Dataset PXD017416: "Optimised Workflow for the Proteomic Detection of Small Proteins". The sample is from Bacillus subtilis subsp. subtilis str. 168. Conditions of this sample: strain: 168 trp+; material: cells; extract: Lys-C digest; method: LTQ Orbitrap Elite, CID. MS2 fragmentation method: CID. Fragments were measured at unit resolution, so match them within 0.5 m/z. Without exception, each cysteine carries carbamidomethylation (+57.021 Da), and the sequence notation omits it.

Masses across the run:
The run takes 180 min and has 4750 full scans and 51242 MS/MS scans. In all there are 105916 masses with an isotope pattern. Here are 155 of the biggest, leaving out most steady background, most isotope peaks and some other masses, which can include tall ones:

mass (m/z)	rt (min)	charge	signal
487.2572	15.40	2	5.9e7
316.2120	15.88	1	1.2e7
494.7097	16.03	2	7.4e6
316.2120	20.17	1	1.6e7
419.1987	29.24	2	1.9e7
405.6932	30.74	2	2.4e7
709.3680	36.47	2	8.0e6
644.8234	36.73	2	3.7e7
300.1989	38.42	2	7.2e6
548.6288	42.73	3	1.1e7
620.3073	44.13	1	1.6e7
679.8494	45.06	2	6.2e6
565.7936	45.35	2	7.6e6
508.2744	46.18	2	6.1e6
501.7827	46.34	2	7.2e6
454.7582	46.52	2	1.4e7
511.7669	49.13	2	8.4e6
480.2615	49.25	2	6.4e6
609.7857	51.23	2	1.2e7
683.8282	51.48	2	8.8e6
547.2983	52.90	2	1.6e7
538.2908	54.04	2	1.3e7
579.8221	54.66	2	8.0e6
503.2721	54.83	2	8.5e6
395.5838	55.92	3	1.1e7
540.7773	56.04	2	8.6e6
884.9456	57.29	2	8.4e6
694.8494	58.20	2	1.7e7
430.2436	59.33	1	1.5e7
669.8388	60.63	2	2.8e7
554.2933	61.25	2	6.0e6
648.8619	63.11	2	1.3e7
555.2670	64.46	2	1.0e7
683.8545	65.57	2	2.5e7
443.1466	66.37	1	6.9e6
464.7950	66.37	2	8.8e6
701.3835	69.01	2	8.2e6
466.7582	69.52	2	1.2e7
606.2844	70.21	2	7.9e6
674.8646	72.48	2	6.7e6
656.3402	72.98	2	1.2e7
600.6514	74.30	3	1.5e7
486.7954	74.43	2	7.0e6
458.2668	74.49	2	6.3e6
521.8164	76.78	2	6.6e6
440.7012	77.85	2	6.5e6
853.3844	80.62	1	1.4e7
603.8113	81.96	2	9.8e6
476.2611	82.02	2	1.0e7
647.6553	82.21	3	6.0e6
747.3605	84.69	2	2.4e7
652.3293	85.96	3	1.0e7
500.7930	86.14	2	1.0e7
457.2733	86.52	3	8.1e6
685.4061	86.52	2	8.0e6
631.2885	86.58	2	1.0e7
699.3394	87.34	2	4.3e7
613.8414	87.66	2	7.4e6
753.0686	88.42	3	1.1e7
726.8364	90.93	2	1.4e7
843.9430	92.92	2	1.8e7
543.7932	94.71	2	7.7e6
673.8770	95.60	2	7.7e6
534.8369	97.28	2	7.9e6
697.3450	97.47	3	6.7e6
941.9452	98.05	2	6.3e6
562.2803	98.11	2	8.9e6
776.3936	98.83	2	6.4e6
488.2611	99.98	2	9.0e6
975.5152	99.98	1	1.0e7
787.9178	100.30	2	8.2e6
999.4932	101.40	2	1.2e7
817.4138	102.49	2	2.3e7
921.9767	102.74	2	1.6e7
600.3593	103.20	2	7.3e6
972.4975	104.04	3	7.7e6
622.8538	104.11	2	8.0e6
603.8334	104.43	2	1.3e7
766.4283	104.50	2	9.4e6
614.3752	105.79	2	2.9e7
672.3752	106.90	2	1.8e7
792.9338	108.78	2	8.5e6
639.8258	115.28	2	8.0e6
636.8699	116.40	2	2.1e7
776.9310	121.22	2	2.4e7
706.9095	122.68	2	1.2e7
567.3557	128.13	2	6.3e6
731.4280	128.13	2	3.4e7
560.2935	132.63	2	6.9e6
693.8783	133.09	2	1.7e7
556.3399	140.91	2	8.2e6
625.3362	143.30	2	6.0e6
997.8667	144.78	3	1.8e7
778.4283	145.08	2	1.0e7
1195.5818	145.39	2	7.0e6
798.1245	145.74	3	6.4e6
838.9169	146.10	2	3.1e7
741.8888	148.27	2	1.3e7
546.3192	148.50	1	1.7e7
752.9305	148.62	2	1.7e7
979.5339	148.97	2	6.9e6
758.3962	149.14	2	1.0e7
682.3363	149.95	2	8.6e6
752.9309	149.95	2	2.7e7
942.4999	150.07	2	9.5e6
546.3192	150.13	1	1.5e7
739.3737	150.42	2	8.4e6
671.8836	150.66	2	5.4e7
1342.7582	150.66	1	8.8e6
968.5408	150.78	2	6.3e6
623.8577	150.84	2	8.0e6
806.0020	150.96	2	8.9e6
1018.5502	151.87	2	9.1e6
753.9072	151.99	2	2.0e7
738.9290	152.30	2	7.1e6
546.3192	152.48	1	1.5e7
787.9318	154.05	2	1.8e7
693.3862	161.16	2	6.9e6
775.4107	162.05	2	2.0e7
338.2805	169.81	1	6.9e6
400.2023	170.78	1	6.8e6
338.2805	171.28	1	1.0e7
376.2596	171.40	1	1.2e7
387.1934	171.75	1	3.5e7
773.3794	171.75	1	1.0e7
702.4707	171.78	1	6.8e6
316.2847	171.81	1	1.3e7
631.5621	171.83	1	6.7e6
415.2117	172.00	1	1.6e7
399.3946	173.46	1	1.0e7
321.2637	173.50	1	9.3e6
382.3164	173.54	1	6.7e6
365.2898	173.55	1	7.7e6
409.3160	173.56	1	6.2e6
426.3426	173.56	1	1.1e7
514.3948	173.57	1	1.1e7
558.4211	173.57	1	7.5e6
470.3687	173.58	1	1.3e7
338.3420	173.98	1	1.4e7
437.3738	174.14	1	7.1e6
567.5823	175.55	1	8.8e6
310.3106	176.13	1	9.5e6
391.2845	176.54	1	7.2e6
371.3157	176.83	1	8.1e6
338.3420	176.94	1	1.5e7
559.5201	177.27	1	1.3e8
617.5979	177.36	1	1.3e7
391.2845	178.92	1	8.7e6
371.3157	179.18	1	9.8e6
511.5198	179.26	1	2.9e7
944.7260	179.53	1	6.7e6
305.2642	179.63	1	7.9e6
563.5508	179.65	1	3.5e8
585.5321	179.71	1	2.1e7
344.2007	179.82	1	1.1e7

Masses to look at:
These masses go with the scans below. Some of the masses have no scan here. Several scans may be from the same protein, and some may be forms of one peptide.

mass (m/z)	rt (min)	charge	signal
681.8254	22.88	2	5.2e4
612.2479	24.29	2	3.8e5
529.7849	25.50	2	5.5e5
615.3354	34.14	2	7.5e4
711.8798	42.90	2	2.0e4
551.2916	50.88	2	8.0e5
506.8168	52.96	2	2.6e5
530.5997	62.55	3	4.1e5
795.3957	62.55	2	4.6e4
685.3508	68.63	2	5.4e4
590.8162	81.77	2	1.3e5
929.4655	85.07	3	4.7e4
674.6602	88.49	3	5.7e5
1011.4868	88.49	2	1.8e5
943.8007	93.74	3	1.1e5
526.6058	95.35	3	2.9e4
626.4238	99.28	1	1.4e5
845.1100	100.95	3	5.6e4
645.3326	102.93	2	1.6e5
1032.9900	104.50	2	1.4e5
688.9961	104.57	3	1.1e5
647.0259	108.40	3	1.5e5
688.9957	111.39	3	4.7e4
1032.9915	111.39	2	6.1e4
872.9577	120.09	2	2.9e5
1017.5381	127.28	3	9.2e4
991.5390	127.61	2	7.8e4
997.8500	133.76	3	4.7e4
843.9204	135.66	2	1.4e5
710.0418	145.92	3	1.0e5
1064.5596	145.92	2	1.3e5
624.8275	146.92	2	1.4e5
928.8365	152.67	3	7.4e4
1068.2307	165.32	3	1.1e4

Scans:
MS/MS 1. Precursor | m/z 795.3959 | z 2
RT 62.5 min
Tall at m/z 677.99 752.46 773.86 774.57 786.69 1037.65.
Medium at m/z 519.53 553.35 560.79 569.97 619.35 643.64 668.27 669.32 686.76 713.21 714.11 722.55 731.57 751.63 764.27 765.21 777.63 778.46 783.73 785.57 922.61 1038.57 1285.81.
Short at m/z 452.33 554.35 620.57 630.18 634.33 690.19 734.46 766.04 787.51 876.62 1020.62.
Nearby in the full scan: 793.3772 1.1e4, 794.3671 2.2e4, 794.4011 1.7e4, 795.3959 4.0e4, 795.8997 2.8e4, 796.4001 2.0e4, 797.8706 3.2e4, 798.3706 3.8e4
Putative peptide: (+43.01)-GIRCALAHDTFSAK (likely, 65%); else another sequence or form (unlikely, 35%)
Protein: Putative sugar phosphate isomerase YwlF (ywlF, P39156), if the peptide is right
Fragment ions: y4 at 452.33, y5 at 553.35, y6 at 668.27, y8 at 876.62, b7 at 785.57, b8 at 922.61, b9 at 1037.65, b9++ at 519.53, b10++ at 569.97, b11 at 1285.81, b11++ at 643.64, b13++ at 722.55, b9-NH3 at 1020.62, parent-H2O++ at 786.69, y5 iso1 at 554.35, b9 iso1 at 1038.57

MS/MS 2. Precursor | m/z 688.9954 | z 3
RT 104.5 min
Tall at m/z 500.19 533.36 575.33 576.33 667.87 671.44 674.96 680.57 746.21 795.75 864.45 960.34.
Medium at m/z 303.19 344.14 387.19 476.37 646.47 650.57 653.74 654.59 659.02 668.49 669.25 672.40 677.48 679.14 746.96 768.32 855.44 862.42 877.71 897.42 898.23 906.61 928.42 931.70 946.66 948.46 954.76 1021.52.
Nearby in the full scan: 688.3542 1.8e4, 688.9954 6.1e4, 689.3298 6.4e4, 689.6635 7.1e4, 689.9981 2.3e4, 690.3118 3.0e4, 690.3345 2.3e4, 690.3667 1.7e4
Putative peptide: (+43.01)-NDAYKQEELDQIVDDVK (probable, 85%); else another sequence or form (unlikely, 15%)
Protein: L-lactate dehydrogenase (ldh, P13714)
Fragment ions: y4 at 476.37, y5 at 575.33, y8 at 931.70, y15++ at 897.42, y16++ at 954.76, b3 at 344.14, b8 at 1021.52, b12++ at 746.21, b13++ at 795.75, b16++ at 960.34

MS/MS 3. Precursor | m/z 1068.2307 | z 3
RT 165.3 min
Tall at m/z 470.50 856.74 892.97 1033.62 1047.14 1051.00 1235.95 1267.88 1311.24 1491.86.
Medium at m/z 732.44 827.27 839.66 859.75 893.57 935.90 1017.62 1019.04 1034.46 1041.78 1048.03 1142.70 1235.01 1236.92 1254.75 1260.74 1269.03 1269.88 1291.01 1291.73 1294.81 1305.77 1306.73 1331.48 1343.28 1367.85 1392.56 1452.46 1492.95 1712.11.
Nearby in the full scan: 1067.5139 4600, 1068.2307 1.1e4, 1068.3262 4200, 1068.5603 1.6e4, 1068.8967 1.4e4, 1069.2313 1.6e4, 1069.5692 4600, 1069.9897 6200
Putative peptide: unknown

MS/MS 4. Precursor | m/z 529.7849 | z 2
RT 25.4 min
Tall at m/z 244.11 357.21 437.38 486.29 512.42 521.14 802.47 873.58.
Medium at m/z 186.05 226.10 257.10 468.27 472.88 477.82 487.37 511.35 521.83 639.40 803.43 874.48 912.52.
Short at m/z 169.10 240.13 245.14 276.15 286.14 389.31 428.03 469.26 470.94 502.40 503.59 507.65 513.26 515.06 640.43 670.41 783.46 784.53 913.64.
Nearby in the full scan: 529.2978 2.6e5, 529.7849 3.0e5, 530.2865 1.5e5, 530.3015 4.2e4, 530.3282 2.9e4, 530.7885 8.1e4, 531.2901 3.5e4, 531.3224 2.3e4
Putative peptide: NAAYHIIEK (confident, 99%)
Protein: L-lactate dehydrogenase (ldh, P13714)
Fragment ions: y2 at 276.15, y3 at 389.31, y4 at 502.40, y5 at 639.40, y6 at 802.47, y7 at 873.58, y7++ at 437.38, y8++ at 472.88, b2 at 186.05, b3 at 257.10, b6 at 670.41, b7 at 783.46, b8 at 912.52, b2-NH3 at 169.10, b3-NH3 at 240.13, parent-H2O++ at 521.14, y5 iso1 at 640.43, y6 iso1 at 803.43, y7 iso1 at 874.48, b8 iso1 at 913.64

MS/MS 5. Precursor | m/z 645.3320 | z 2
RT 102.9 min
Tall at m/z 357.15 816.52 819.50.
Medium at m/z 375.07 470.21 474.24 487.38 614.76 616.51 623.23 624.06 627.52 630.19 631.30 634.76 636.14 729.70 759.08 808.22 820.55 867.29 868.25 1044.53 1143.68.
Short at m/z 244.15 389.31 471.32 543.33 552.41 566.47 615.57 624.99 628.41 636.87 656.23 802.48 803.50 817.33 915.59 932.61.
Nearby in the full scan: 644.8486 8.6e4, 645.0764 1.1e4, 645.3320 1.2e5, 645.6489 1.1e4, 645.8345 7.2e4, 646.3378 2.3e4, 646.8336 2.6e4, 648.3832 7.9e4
Putative peptide: (+43.01)-DTDVSIEQIVK (likely, 80%); else another sequence or form (unlikely, 20%)
Protein: Chemotaxis protein CheW (cheW, P39802), if the peptide is right
Fragment ions: y4 at 487.38, y5 at 616.51, y6 at 729.70, y7 at 816.52, y8 at 915.59, y10++ at 566.47, b3 at 375.07, b4 at 474.24, b9 at 1044.53, b10 at 1143.68, b3-H2O at 357.15, b5-H2O at 543.33, b6-H2O at 656.23, parent-H2O++ at 636.14, y7 iso1 at 817.33

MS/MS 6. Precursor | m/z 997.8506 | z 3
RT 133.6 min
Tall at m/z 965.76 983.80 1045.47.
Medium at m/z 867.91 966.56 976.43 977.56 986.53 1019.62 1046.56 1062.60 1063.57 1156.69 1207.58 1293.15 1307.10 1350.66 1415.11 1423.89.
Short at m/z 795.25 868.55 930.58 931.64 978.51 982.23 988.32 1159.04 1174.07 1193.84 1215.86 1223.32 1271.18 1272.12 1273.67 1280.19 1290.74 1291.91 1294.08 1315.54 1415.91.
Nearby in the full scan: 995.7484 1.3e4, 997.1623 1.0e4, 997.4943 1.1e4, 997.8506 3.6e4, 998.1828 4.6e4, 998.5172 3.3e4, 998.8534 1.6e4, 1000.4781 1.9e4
Putative peptide: (+43.01)-AFERVISTDPMIFATIRPNNIQASEK (unlikely, 30%); else another sequence or form (likely, 70%)
Protein: Electron transfer flavoprotein subunit alpha (etfA, P94551), if the peptide is right
Fragment ions: y10 at 1156.69, y14++ at 795.25, y17++ at 965.76, y22++ at 1223.32, b9 at 1062.60, b11 at 1290.74, b18++ at 1045.47, b20++ at 1159.04, b21++ at 1215.86, b23++ at 1315.54, b8-NH3 at 930.58, b11-NH3 at 1273.67, b9 iso1 at 1063.57, b11 iso1 at 1291.91

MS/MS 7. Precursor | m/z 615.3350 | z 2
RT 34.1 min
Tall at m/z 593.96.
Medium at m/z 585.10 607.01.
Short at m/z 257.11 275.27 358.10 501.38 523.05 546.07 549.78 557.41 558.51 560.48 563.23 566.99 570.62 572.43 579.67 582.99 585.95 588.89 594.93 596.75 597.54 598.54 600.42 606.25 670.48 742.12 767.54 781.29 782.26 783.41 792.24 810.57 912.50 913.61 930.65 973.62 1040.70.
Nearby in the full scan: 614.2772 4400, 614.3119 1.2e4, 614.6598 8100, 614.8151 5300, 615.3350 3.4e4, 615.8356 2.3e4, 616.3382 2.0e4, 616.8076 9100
Relative to scan 4, this peptide measures about 171.10 Da heavier. Recurring here: scan 4's b6, b7 and b8. Shifted by that mass, divided by the ion's charge: scan 4's y5 to 810.57 (y6 here), y7++ to 523.05 (y8++ here), y8++ to 558.51 (y9++ here).
Putative peptide: NAAYHIIEK(+43.01)K (likely, 65%); else NAAYHIIEKK(+43.01) (unlikely, 25%)
Protein: L-lactate dehydrogenase (ldh, P13714)
Fragment ions (first sequence): y6 at 810.57, y8++ at 523.05, y9++ at 558.51, b6 at 670.48, b7 at 783.41, b8 at 912.50, b8 iso1 at 913.61

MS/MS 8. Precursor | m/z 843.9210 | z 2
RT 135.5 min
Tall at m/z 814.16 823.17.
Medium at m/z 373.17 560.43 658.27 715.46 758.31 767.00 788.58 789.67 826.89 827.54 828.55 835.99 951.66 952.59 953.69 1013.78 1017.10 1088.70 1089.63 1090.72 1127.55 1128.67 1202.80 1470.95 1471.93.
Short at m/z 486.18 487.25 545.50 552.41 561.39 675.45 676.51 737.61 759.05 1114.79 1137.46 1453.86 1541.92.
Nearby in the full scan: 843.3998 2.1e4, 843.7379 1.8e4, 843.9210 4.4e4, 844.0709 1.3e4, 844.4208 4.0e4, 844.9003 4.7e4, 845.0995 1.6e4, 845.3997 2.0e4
Putative peptide: (+43.01)-EAEILHYIDNLDAK (probable, 90%)
Protein: 3'-5' exoribonuclease YhaM (yhaM, O07521)
Fragment ions: y5 at 560.43, y6 at 675.45, y7 at 788.58, y8 at 951.66, y9 at 1088.70, y11++ at 658.27, y13++ at 758.31, b3 at 373.17, b9 at 1127.55, y5 iso1 at 561.39

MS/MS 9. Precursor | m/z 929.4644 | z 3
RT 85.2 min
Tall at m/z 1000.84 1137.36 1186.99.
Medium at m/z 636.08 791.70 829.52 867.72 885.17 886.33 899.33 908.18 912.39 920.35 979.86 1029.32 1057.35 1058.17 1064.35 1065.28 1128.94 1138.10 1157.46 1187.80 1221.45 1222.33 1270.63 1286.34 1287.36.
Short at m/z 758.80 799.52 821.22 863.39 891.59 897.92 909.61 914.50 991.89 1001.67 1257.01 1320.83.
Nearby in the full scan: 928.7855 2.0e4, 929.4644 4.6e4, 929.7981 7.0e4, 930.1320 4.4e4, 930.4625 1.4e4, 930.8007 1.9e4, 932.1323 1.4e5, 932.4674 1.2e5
Putative peptide: DADIVCICAGANQKPGETRLELVEK (probable, 90%)
Protein: L-lactate dehydrogenase (ldh, P13714)
Fragment ions: y11 at 1270.63, y11++ at 636.08, y14++ at 821.22, y16++ at 885.17, y17++ at 920.35, y18++ at 1000.84, y19++ at 1057.35, y20++ at 1137.36, y21++ at 1186.99, y21+++ at 791.70, y23+++ at 867.72, b14++ at 758.80, b19++ at 1029.32, b24++ at 1320.83, b17-H2O++ or y24+++ at 891.59

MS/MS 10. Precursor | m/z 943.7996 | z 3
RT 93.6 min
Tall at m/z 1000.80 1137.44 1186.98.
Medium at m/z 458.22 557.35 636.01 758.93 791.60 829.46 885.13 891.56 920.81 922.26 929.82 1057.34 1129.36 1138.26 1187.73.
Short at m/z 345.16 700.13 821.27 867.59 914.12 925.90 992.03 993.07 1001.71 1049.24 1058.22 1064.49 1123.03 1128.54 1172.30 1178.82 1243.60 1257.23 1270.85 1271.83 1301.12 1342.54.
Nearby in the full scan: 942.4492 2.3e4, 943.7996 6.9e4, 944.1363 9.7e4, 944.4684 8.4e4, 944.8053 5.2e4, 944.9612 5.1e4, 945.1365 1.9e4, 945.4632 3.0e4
Relative to scan 9, the neutral mass is about 43.01 Da heavier. Shared peaks include that scan's y16++, y17++, y18++, y19++, y20++, y21++, y21+++ and y23+++. Moved by the same mass, divided by the ion's charge: that scan's b24++ to 1342.54.
Putative peptide: (+43.01)-DADIVCICAGANQKPGETRLELVEK (probable, 85%); else another sequence or form (unlikely, 15%)
Protein: L-lactate dehydrogenase (ldh, P13714)
Fragment ions: y11 at 1270.85, y11++ at 636.01, y12++ at 700.13, y14++ at 821.27, y16++ at 885.13, y17++ at 920.81, y18++ at 1000.80, y19++ at 1057.34, y20++ at 1137.44, y21++ at 1186.98, y21+++ at 791.60, y22++ at 1243.60, y23++ at 1301.12, y23+++ at 867.59, y24+++ at 891.56, b3 at 345.16, b4 at 458.22, b5 at 557.35, b17++ at 922.26, b24++ at 1342.54, y20-H2O++ or y20-NH3++ at 1128.54, y11 iso1 at 1271.83

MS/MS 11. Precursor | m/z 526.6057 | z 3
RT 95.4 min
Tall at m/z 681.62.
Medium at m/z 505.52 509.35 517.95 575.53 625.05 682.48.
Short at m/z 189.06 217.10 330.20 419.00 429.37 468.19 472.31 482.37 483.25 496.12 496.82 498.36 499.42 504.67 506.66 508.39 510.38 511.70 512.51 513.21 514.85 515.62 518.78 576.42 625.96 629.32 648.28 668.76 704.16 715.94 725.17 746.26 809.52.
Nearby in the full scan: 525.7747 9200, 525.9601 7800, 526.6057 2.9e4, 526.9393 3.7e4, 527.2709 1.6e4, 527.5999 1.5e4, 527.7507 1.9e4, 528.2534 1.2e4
Putative peptide: SELVGEMVMDRLAK (probable, 90%)
Protein: Transcriptional repressor NrdR (nrdR, Q45549)
Fragment ions: y8++ at 482.37, y10++ at 575.53, y11++ at 625.05, y12++ at 681.62, b2 at 217.10, b3 at 330.20, b4 at 429.37, a2 at 189.06

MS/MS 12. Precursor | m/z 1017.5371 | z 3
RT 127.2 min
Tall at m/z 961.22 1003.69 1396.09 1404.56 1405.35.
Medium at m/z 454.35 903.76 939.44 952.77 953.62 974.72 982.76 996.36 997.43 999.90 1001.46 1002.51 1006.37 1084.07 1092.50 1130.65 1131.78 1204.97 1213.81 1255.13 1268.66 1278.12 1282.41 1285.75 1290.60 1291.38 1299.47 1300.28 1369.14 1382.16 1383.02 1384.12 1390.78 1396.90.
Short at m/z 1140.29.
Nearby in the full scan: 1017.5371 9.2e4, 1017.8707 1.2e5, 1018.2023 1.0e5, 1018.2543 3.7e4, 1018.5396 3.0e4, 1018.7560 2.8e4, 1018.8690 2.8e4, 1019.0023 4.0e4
Putative peptide: none found

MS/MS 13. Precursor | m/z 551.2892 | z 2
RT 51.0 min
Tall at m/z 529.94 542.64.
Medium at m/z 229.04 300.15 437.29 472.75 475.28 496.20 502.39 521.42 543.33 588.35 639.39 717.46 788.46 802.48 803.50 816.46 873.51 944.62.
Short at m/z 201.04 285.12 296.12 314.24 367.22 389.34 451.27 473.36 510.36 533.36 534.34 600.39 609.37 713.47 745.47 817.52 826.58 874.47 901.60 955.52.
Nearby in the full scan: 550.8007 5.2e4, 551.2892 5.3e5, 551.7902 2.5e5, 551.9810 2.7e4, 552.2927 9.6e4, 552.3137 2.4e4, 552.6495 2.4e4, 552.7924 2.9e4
Against scan 4, the neutral mass is about 43.01 Da heavier. The peaks in common include scan 4's y3, y4, y5, y6, y7, y7++ and y8++. Moved by the same mass: scan 4's b2 to 229.04, b3 to 300.15, b6 to 713.47, b7 to 826.58, b8 to 955.52.
Putative peptide: (+43.01)-NAAYHIIEK (likely, 80%); else another sequence or form (unlikely, 20%)
Protein: L-lactate dehydrogenase (ldh, P13714), if the peptide is right
Fragment ions: y3 at 389.34, y4 at 502.39, y5 at 639.39, y6 at 802.48, y7 at 873.51, y7++ at 437.29, y8 at 944.62, y8++ at 472.75, b2 at 229.04, b3 at 300.15, b5 at 600.39, b6 at 713.47, b7 at 826.58, b8 at 955.52, a2 at 201.04, parent-H2O++ at 542.64, y6 iso1 at 803.50, y7 iso1 at 874.47

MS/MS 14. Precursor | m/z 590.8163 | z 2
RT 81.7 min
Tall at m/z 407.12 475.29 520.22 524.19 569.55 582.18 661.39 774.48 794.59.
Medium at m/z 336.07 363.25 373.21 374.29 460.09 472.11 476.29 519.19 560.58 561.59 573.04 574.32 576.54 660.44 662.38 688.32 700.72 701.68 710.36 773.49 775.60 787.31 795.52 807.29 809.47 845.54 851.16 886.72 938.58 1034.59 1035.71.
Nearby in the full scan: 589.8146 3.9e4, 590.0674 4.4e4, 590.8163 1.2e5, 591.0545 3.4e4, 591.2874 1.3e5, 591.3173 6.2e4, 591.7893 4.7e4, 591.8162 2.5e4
Putative peptide: (+43.01)-EYAISVTQVK (probable, 85%); else another sequence or form (unlikely, 15%)
Protein: Chemotaxis protein CheW (cheW, P39802)
Fragment ions: y4 at 475.29, y5 at 574.32, y6 at 661.39, y7 at 774.48, y8 at 845.54, b2 at 336.07, b3 at 407.12, b4 at 520.22, b7 at 807.29, b9 at 1034.59, b6-H2O at 688.32, parent-H2O++ at 582.18, y6 iso1 at 662.38, y7 iso1 at 775.60, b9 iso1 at 1035.71

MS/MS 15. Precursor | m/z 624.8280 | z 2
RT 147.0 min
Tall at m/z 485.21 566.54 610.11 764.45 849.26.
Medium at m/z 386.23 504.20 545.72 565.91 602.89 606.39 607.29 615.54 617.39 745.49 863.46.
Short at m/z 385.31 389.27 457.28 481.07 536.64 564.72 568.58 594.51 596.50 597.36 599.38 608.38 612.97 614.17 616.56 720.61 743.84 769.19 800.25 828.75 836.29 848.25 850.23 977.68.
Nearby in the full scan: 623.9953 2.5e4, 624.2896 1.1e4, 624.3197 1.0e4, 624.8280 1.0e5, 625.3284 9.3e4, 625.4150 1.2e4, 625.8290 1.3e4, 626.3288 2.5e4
Putative peptide: (+43.01)-DINVFIDELK (probable, 85%); else another sequence or form (unlikely, 15%)
Protein: Transcriptional repressor NrdR (nrdR, Q45549)
Fragment ions: y3 at 389.27, y4 at 504.20, y5 at 617.39, y6 at 764.45, y7 at 863.46, y8 at 977.68, y9++ at 545.72, b3 at 386.23, b4 at 485.21, b6 at 745.49, y5-H2O at 599.38, a4 at 457.28

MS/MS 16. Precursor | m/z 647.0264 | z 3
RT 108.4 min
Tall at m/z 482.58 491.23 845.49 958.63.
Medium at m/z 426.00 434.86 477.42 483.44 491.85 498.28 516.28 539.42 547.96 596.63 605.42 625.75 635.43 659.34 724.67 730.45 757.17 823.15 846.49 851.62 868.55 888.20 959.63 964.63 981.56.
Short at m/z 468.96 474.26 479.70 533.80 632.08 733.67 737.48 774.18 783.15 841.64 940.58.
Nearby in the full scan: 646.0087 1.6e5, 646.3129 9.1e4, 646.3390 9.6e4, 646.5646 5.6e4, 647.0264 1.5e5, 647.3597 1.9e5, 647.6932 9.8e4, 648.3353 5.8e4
Putative peptide: QENRLLNIIDANAVLDK (confident, 99%)
Protein: Chemotaxis protein CheW (cheW, P39802)
Fragment ions: y4 at 474.26, y6 at 659.34, y7 at 730.45, y8 at 845.49, y9 at 958.63, y9++ at 479.70, y15++ at 841.64, b7 at 868.55, b7++ at 434.86, b8 at 981.56, b8++ at 491.23, b9++ at 547.96, b10++ at 605.42, b13++ at 733.67, b14++ at 783.15, y9-H2O at 940.58, b6-NH3 at 737.48, b8-H2O++ at 482.58, b11-H2O++ at 632.08, b16-H2O++ at 888.20, y8 iso1 at 846.49, y9 iso1 at 959.63

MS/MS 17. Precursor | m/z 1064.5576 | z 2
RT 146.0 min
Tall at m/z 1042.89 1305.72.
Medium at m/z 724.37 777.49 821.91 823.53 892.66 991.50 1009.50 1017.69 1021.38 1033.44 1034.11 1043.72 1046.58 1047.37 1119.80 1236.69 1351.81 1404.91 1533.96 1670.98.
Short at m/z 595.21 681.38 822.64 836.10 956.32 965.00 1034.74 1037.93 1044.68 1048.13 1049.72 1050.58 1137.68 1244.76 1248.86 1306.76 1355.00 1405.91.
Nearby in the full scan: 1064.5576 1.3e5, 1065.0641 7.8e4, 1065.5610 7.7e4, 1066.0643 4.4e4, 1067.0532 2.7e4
Putative peptide: (+43.01)-GIMLHEVGEQVDQYLLIK (likely, 70%); else another sequence or form (unlikely, 30%)
Protein: 3'-5' exoribonuclease YhaM (yhaM, O07521), if the peptide is right
Fragment ions: y6 at 777.49, y7 at 892.66, y9 at 1119.80, y10 at 1248.86, y11 at 1305.72, y12 at 1404.91, y13 at 1533.96, y14 at 1670.98, y14++ at 836.10, b5 at 595.21, b6 at 724.37, b7 at 823.53, b9 at 1009.50, b10 at 1137.68, b11 at 1236.69, b12 at 1351.81, b9-H2O or y8 at 991.50, y11 iso1 at 1306.76, y12 iso1 at 1405.91

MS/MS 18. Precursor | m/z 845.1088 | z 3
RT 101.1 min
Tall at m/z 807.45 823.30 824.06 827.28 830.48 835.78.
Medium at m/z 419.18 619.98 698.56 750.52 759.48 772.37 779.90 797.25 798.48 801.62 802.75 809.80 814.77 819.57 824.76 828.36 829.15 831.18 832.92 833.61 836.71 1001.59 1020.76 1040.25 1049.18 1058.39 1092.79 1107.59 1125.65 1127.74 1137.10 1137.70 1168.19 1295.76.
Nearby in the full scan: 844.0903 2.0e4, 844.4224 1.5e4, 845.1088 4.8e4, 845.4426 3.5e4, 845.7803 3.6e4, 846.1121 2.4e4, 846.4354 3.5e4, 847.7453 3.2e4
Putative peptide: VVSGEVDRGILICGTGIGMSISANK (probable, 90%)
Protein: Putative sugar phosphate isomerase YwlF (ywlF, P39156)
Fragment ions: y4 at 419.18, y7 at 750.52, y8 at 807.45, y13 at 1295.76, y23++ at 1168.19, b11 at 1125.65, b12++ at 619.98, b20++ at 1001.59, b21++ at 1058.39, b23++ at 1137.10, b11-H2O at 1107.59, b16-H2O++ at 798.48, b21-H2O++ at 1049.18, b22-H2O++ at 1092.79

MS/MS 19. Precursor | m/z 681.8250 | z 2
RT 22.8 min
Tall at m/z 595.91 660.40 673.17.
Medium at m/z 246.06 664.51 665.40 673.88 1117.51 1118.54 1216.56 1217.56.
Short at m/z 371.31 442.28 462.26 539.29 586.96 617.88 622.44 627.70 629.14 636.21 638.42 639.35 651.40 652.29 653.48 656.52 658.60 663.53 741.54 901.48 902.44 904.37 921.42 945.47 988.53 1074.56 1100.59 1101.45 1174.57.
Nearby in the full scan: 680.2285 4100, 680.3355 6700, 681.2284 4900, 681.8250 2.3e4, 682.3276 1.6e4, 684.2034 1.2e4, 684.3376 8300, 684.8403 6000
Putative peptide: (+43.01)-ELRNQGCSEVK (probable, 90%)
Protein: Transcriptional repressor NrdR (nrdR, Q45549)
Fragment ions: y2 at 246.06, y4 at 462.26, y5 at 622.44, y8 at 921.42, y10++ at 595.91, b3 at 442.28, b6 at 741.54, b6++ at 371.31, b7 at 901.48, b8 at 988.53, b9 at 1117.51, b10 at 1216.56, y8-NH3 at 904.37, y10-H2O++ at 586.96, b9-NH3 at 1100.59, parent-H2O++ at 673.17, b7 iso1 at 902.44, b9-NH3 iso1 at 1101.45, b9 iso1 at 1118.54, b10 iso1 at 1217.56

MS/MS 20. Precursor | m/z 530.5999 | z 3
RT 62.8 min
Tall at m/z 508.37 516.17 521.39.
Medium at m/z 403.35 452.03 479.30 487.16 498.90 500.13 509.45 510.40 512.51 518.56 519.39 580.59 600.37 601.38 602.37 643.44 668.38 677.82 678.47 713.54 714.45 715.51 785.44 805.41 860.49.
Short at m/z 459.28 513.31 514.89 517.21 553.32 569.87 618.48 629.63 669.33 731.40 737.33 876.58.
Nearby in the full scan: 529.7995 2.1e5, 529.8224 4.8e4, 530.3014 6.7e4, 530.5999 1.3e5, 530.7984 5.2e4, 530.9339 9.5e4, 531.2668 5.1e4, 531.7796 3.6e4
Putative peptide: (+43.01)-GIRCALAHDTFSAK (likely, 75%); else another sequence or form (unlikely, 25%)
Protein: Putative sugar phosphate isomerase YwlF (ywlF, P39156), if the peptide is right
Fragment ions: y5 at 553.32, y6 at 668.38, y7 at 805.41, y7++ at 403.35, b5 at 601.38, b7 at 785.44, b9++ at 519.39, b10++ at 569.87, b11++ at 643.44, b13-H2O++ at 713.54, y6 iso1 at 669.33

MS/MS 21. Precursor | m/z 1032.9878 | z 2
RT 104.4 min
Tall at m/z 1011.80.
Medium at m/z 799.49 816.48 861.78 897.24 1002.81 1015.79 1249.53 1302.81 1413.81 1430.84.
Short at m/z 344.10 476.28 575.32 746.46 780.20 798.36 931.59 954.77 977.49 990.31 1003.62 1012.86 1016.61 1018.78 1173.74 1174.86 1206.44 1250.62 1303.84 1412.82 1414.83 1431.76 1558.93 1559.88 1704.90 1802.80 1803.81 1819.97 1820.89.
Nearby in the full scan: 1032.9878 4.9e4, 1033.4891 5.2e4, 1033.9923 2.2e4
Same neutral mass as scan 2, at another charge and at about the same time. The peaks in common include scan 2's b3, y4, y5, y8, y15++ and y16++.
Putative peptide: (+43.01)-NDAYKQEELDQIVDDVK (probable, 90%)
Protein: L-lactate dehydrogenase (ldh, P13714)
Fragment ions: y4 at 476.28, y5 at 575.32, y7 at 816.48, y8 at 931.59, y10 at 1173.74, y11 at 1302.81, y12 at 1430.84, y13 at 1558.93, y13++ at 780.20, y14++ at 861.78, y15++ at 897.24, y16++ at 954.77, b3 at 344.10, b10 at 1249.53, b14 at 1704.90, b15 at 1819.97, y7-NH3 at 799.49, y12-H2O at 1412.82, y12-NH3 at 1413.81, b6-NH3 at 746.46, b15-NH3 at 1802.80, y10 iso1 at 1174.86, b10 iso1 at 1250.62, y11 iso1 at 1303.84, y12-NH3 iso1 at 1414.83, y12 iso1 at 1431.76, y13 iso1 at 1559.88, b15-NH3 iso1 at 1803.81, b15 iso1 at 1820.89

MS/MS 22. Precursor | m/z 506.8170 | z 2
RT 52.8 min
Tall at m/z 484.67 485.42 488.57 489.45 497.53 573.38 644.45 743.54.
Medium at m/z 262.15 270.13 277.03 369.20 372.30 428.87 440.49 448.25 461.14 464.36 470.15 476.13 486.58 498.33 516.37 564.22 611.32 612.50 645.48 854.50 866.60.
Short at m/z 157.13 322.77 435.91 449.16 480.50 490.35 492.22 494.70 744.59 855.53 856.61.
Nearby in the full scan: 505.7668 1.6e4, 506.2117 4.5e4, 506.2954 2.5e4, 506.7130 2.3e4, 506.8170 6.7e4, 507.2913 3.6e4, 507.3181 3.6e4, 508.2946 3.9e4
Putative peptide: (+43.01)-IIVAGGRGVK (probable, 85%); else another sequence or form (unlikely, 15%)
Protein: Electron transfer flavoprotein subunit alpha (etfA, P94551)
Fragment ions: y5 at 516.37, y6 at 573.38, y7 at 644.45, y7++ at 322.77, y8 at 743.54, y8++ at 372.30, y9 at 856.61, y9++ at 428.87, b1 at 157.13, b2 at 270.13, b3 at 369.20, b4 at 440.49, b9 at 866.60, b5-NH3 at 480.50, y7 iso1 at 645.48, y8 iso1 at 744.59

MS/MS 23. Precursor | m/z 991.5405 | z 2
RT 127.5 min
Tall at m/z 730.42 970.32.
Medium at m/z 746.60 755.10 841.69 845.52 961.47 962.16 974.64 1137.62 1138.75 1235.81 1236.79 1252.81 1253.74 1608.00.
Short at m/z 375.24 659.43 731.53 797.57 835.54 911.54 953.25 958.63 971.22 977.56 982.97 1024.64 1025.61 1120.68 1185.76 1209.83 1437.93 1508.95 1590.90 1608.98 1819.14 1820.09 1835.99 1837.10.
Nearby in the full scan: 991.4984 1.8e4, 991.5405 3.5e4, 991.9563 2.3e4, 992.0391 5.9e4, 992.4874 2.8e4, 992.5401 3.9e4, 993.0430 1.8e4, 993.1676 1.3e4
Relative to scan 16, this peptide measures about 43.01 Da heavier. The peaks in common include scan 16's y6, y7, y8, y9 and y15++. Shifted by that mass, divided by the ion's charge: scan 16's b7 to 911.54, b8 to 1024.64, b13++ to 755.10.
Putative peptide: (+43.01)-QENRLLNIIDANAVLDK (likely, 75%); else another sequence or form (unlikely, 25%)
Protein: Chemotaxis protein CheW (cheW, P39802), if the peptide is right
Fragment ions: y3 at 375.24, y6 at 659.43, y7 at 730.42, y8 at 845.52, y9 at 958.63, y11 at 1185.76, y15++ at 841.69, b6 at 797.57, b7 at 911.54, b8 at 1024.64, b9 at 1137.62, b10 at 1252.81, b12 at 1437.93, b13 at 1508.95, b13++ at 755.10, b14 at 1608.00, b16 at 1835.99, b9-NH3 at 1120.68, b10-NH3 at 1235.81, b14-NH3 at 1590.90, b16-NH3 at 1819.14, y7 iso1 at 731.53, b9 iso1 at 1138.75, b10-NH3 iso1 at 1236.79, b10 iso1 at 1253.74, b14 iso1 at 1608.98, b16-NH3 iso1 at 1820.09, b16 iso1 at 1837.10

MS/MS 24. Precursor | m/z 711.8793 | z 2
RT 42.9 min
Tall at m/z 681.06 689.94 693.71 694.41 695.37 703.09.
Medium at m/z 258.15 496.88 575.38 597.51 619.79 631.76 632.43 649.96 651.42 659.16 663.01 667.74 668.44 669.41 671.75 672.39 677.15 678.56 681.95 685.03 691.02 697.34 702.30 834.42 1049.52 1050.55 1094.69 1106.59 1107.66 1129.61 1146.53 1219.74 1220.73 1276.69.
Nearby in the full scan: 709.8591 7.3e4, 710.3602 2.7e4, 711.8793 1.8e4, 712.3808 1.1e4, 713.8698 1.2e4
Putative peptide: RTAFVMGASQGIGK (confident, 99%)
Protein: NADPH-dependent reductase BacG (bacG, P39644)
Fragment ions: y11 at 1094.69, b2 at 258.15, b5 at 575.38, b8 at 834.42, b10 at 1049.52, b11 at 1106.59, b12 at 1219.74, b13 at 1276.69, a6 at 678.56, parent-H2O++ at 703.09, b11 iso1 at 1107.66, b12 iso1 at 1220.73

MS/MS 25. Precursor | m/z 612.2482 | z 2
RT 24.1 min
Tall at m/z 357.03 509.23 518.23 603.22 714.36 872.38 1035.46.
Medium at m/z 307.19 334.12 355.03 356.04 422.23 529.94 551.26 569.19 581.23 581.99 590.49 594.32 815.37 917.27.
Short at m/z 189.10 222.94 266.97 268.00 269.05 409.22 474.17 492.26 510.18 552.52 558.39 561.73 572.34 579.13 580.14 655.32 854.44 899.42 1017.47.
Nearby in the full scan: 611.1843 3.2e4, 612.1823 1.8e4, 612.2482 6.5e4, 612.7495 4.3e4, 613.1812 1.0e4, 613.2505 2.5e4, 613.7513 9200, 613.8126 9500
Putative peptide: TSYGTYEDCK (confident, 99%)
Protein: L-lactate dehydrogenase (ldh, P13714)
Fragment ions: y2 at 307.19, y3 at 422.23, y4 at 551.26, y5 at 714.36, y6 at 815.37, y7 at 872.38, y8 at 1035.46, y8++ at 518.23, y9++ at 561.73, b2 at 189.10, b4 at 409.22, b8 at 917.27, y7-H2O at 854.44, y8-H2O at 1017.47, b3-H2O at 334.12, b5-H2O at 492.26, b6-H2O at 655.32, b8-H2O at 899.42, parent-H2O++ at 603.22

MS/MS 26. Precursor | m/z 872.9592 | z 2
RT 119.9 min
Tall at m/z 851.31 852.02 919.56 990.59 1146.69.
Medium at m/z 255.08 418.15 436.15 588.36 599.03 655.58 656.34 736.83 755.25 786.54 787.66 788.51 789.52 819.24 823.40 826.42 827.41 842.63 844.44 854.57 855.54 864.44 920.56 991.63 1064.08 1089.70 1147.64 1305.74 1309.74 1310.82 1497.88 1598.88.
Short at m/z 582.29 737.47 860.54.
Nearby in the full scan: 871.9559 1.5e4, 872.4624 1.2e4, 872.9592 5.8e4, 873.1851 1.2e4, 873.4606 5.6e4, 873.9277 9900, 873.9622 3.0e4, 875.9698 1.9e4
Putative peptide: (+43.01)-GATYYGVAMSLARITK (likely, 75%); else another sequence or form (unlikely, 25%)
Protein: L-lactate dehydrogenase (ldh, P13714), if the peptide is right
Fragment ions: y5 at 588.36, y7 at 788.51, y8 at 919.56, y9 at 990.59, y10 at 1089.70, y11 at 1146.69, y12 at 1309.74, y12++ at 655.58, y13++ at 736.83, y14++ at 787.66, b4 at 436.15, b7 at 755.25, b8 at 826.42, b14 at 1497.88, b15 at 1598.88, b3-H2O at 255.08, b4-H2O at 418.15, y7 iso1 at 789.52, y8 iso1 at 920.56, y9 iso1 at 991.63, y11 iso1 at 1147.64, y12 iso1 at 1310.82

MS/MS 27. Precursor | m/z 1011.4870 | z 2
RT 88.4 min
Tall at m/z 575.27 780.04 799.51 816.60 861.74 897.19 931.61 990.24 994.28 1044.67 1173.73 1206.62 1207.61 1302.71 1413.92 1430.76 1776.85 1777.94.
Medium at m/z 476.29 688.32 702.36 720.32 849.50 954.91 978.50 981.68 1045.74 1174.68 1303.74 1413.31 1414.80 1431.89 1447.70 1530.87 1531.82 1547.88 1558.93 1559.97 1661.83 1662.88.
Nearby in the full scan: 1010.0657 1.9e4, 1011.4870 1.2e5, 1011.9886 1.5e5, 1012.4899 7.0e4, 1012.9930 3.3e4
Relative to scan 21, the neutral mass is about 43.00 Da lighter. The peaks in common include scan 21's y10, y11, y12, y13, y13++, y14++, y15++ and y16++. Shifted by that mass: scan 21's b10 to 1206.62, b14 to 1661.83, b15 to 1776.85.
Putative peptide: NDAYKQEELDQIVDDVK (confident, 99%)
Protein: L-lactate dehydrogenase (ldh, P13714)
Fragment ions: y4 at 476.29, y6 at 688.32, y7 at 816.60, y8 at 931.61, y9 at 1044.67, y10 at 1173.73, y11 at 1302.71, y12 at 1430.76, y13 at 1558.93, y13++ at 780.04, y14++ at 861.74, y15++ at 897.19, y16++ at 954.91, b6 at 720.32, b7 at 849.50, b8 at 978.50, b10 at 1206.62, b12 at 1447.70, b14 at 1661.83, b15 at 1776.85, y7-NH3 at 799.51, b6-H2O at 702.36, y5 or b5-NH3 at 575.27, y9 iso1 at 1045.74, y10 iso1 at 1174.68, b10 iso1 at 1207.61, y11 iso1 at 1303.74, y12 iso1 at 1431.89, b15 iso1 at 1777.94

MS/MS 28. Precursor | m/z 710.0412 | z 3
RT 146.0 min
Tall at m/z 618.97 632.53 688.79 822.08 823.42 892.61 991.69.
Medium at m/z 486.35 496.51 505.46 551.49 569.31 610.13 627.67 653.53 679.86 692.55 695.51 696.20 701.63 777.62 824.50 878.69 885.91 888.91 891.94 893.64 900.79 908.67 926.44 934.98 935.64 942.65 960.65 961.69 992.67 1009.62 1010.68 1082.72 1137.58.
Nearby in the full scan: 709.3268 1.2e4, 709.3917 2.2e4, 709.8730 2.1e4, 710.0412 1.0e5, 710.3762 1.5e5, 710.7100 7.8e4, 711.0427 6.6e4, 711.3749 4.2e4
Putative peptide: (+43.01)-GIMLHEVGEQVDQYLLIK (unlikely, 30%); else another sequence or form (likely, 70%)
Protein: 3'-5' exoribonuclease YhaM (yhaM, O07521), if the peptide is right
Fragment ions: y4 at 486.35, y6 at 777.62, y7 at 892.61, y8 at 991.69, y11++ at 653.53, b7 at 823.42, b9 at 1009.62, b9++ at 505.46, b10 at 1137.58, b10++ at 569.31, b11++ at 618.97, b14++ at 822.08, b15++ at 878.69, b16++ at 934.98, b11-H2O++ at 610.13, y8++ or b9-H2O++ at 496.51, b7 iso1 at 824.50, y7 iso1 at 893.64, y8 iso1 at 992.67

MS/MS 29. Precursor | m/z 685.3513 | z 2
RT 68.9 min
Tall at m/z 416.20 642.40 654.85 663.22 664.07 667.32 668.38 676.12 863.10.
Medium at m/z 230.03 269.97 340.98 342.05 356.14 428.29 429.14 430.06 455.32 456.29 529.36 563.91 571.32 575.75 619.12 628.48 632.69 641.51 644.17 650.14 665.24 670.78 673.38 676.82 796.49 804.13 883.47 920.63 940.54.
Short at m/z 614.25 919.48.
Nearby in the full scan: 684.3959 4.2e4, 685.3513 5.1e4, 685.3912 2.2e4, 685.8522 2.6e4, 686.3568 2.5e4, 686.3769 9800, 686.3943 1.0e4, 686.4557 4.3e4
Putative peptide: (+43.01)-AEWGSPKPPMVK (likely, 80%); else another sequence or form (unlikely, 20%)
Protein: 3'-5' exoribonuclease YhaM (yhaM, O07521), if the peptide is right
Fragment ions: y5 at 571.32, y7 at 796.49, y8 at 883.47, y9 at 940.54, y10++ at 563.91, y11++ at 628.48, b3 at 430.06, y4-H2O at 456.29, parent-H2O++ at 676.12

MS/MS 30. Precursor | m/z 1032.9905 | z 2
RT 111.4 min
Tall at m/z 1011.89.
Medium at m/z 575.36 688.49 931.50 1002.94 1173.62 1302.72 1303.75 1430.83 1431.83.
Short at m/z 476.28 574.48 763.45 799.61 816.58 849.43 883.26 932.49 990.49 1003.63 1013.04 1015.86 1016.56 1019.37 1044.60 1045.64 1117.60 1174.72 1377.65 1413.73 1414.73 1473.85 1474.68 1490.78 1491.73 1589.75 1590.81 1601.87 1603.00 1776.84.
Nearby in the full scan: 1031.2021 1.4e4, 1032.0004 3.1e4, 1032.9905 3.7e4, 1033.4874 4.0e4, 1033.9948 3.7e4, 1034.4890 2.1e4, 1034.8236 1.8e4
Same neutral mass as scan 2, at another charge, but 7 min later. A modification may sit on another residue here, which would move the fragments between the two sites. The peaks in common include scan 2's y4, y5 and y8.
Putative peptide: NDAYK(+43.01)QEELDQIVDDVK (probable, 90%)
Protein: L-lactate dehydrogenase (ldh, P13714)
Fragment ions: y4 at 476.28, y5 at 575.36, y6 at 688.49, y7 at 816.58, y8 at 931.50, y9 at 1044.60, y10 at 1173.62, y11 at 1302.72, y12 at 1430.83, y13 at 1601.87, y14++ at 883.26, b6 at 763.45, b11 at 1377.65, b12 at 1490.78, b13 at 1589.75, y7-NH3 at 799.61, y12-NH3 at 1413.73, b9-NH3 at 1117.60, b12-NH3 at 1473.85, y8 iso1 at 932.49, y9 iso1 at 1045.64, y10 iso1 at 1174.72, y11 iso1 at 1303.75, y12-NH3 iso1 at 1414.73, y12 iso1 at 1431.83, b12-NH3 iso1 at 1474.68, b12 iso1 at 1491.73, b13 iso1 at 1590.81

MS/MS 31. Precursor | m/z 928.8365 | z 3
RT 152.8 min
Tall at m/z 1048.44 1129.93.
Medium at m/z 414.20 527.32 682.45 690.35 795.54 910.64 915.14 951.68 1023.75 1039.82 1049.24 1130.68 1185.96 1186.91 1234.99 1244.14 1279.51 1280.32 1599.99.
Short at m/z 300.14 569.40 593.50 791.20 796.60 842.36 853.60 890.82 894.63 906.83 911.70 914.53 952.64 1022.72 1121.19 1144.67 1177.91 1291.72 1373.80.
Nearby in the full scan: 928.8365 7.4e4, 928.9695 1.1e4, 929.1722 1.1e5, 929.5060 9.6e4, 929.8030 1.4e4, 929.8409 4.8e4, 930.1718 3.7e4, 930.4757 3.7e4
Putative peptide: (+43.01)-AIADLYPSLDRDLLYAGVILHDLGK (probable, 85%); else another sequence or form (unlikely, 15%)
Protein: 3'-5' exoribonuclease YhaM (yhaM, O07521)
Fragment ions: y5 at 569.40, y6 at 682.45, y7 at 795.54, y8 at 894.63, y9 at 951.68, y10 at 1022.72, y11++ at 593.50, y15++ at 842.36, y19++ at 1048.44, y20++ at 1129.93, y21+++ at 791.20, y22++ at 1244.14, y23++ at 1279.51, y23+++ at 853.60, b4 at 414.20, b5 at 527.32, b6 at 690.35, b12 at 1373.80, b14 at 1599.99, y3-NH3 at 300.14, y16-H2O++ or y24+++ at 890.82, y11 or y21++ at 1185.96, b22++ or y22-H2O++ at 1234.99, y7 iso1 at 796.60, y9 iso1 at 952.64

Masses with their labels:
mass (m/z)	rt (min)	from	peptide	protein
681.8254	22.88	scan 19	(+43.01)-ELRNQGCSEVK	nrdR
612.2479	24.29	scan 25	TSYGTYEDCK	ldh
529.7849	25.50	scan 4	NAAYHIIEK	ldh
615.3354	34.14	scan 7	NAAYHIIEK(+43.01)K (site uncertain)	ldh
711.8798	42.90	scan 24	RTAFVMGASQGIGK	bacG
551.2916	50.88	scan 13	(+43.01)-NAAYHIIEK (uncertain)	ldh, if the peptide is right
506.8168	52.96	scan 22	(+43.01)-IIVAGGRGVK	etfA
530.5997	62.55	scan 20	(+43.01)-GIRCALAHDTFSAK (uncertain)	ywlF, if the peptide is right
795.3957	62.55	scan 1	(+43.01)-GIRCALAHDTFSAK (uncertain)	ywlF, if the peptide is right
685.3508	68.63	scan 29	(+43.01)-AEWGSPKPPMVK (uncertain)	yhaM, if the peptide is right
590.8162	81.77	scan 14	(+43.01)-EYAISVTQVK	cheW
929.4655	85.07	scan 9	DADIVCICAGANQKPGETRLELVEK	ldh
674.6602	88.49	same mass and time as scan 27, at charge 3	NDAYKQEELDQIVDDVK	ldh
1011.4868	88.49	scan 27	NDAYKQEELDQIVDDVK	ldh
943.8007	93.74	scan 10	(+43.01)-DADIVCICAGANQKPGETRLELVEK	ldh
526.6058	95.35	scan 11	SELVGEMVMDRLAK	nrdR
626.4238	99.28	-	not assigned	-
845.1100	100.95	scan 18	VVSGEVDRGILICGTGIGMSISANK	ywlF
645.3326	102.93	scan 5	(+43.01)-DTDVSIEQIVK (uncertain)	cheW, if the peptide is right
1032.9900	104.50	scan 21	(+43.01)-NDAYKQEELDQIVDDVK	ldh
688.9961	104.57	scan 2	(+43.01)-NDAYKQEELDQIVDDVK	ldh
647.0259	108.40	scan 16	QENRLLNIIDANAVLDK	cheW
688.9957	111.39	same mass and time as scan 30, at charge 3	NDAYK(+43.01)QEELDQIVDDVK	ldh
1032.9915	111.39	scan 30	NDAYK(+43.01)QEELDQIVDDVK	ldh
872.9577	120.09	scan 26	(+43.01)-GATYYGVAMSLARITK (uncertain)	ldh, if the peptide is right
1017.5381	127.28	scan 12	not assigned	-
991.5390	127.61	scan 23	(+43.01)-QENRLLNIIDANAVLDK (uncertain)	cheW, if the peptide is right
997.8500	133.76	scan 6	(+43.01)-AFERVISTDPMIFATIRPNNIQASEK (only a guess)	etfA, if the peptide is right
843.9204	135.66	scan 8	(+43.01)-EAEILHYIDNLDAK	yhaM
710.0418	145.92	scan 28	(+43.01)-GIMLHEVGEQVDQYLLIK (only a guess)	yhaM, if the peptide is right
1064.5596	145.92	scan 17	(+43.01)-GIMLHEVGEQVDQYLLIK (uncertain)	yhaM, if the peptide is right
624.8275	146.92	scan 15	(+43.01)-DINVFIDELK	nrdR
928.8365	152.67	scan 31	(+43.01)-AIADLYPSLDRDLLYAGVILHDLGK	yhaM
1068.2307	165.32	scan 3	not assigned	-

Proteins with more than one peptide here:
- Scans 2, 4, 7, 9, 10, 21, 25, 27 and 30: 5 peptides of L-lactate dehydrogenase (ldh, P13714). These scans cover residues 63-97 and 203-229 of its 320 residues. Scans 13 and 26 may belong here too.
- Scans 8 and 31: 2 peptides of 3'-5' exoribonuclease YhaM (yhaM, O07521). These scans cover residues 173-197 and 266-279 of its 314 residues. Scans 17, 28 and 29 may belong here too.
- Scans 11, 15 and 19: 3 peptides of Transcriptional repressor NrdR (nrdR, Q45549). These scans cover residues 94-118 and 136-145 of its 152 residues.
- Scans 14 and 16: 2 peptides of Chemotaxis protein CheW (cheW, P39802). These scans cover residues 20-29 and 129-145 of its 156 residues. Scans 5 and 23 may belong here too.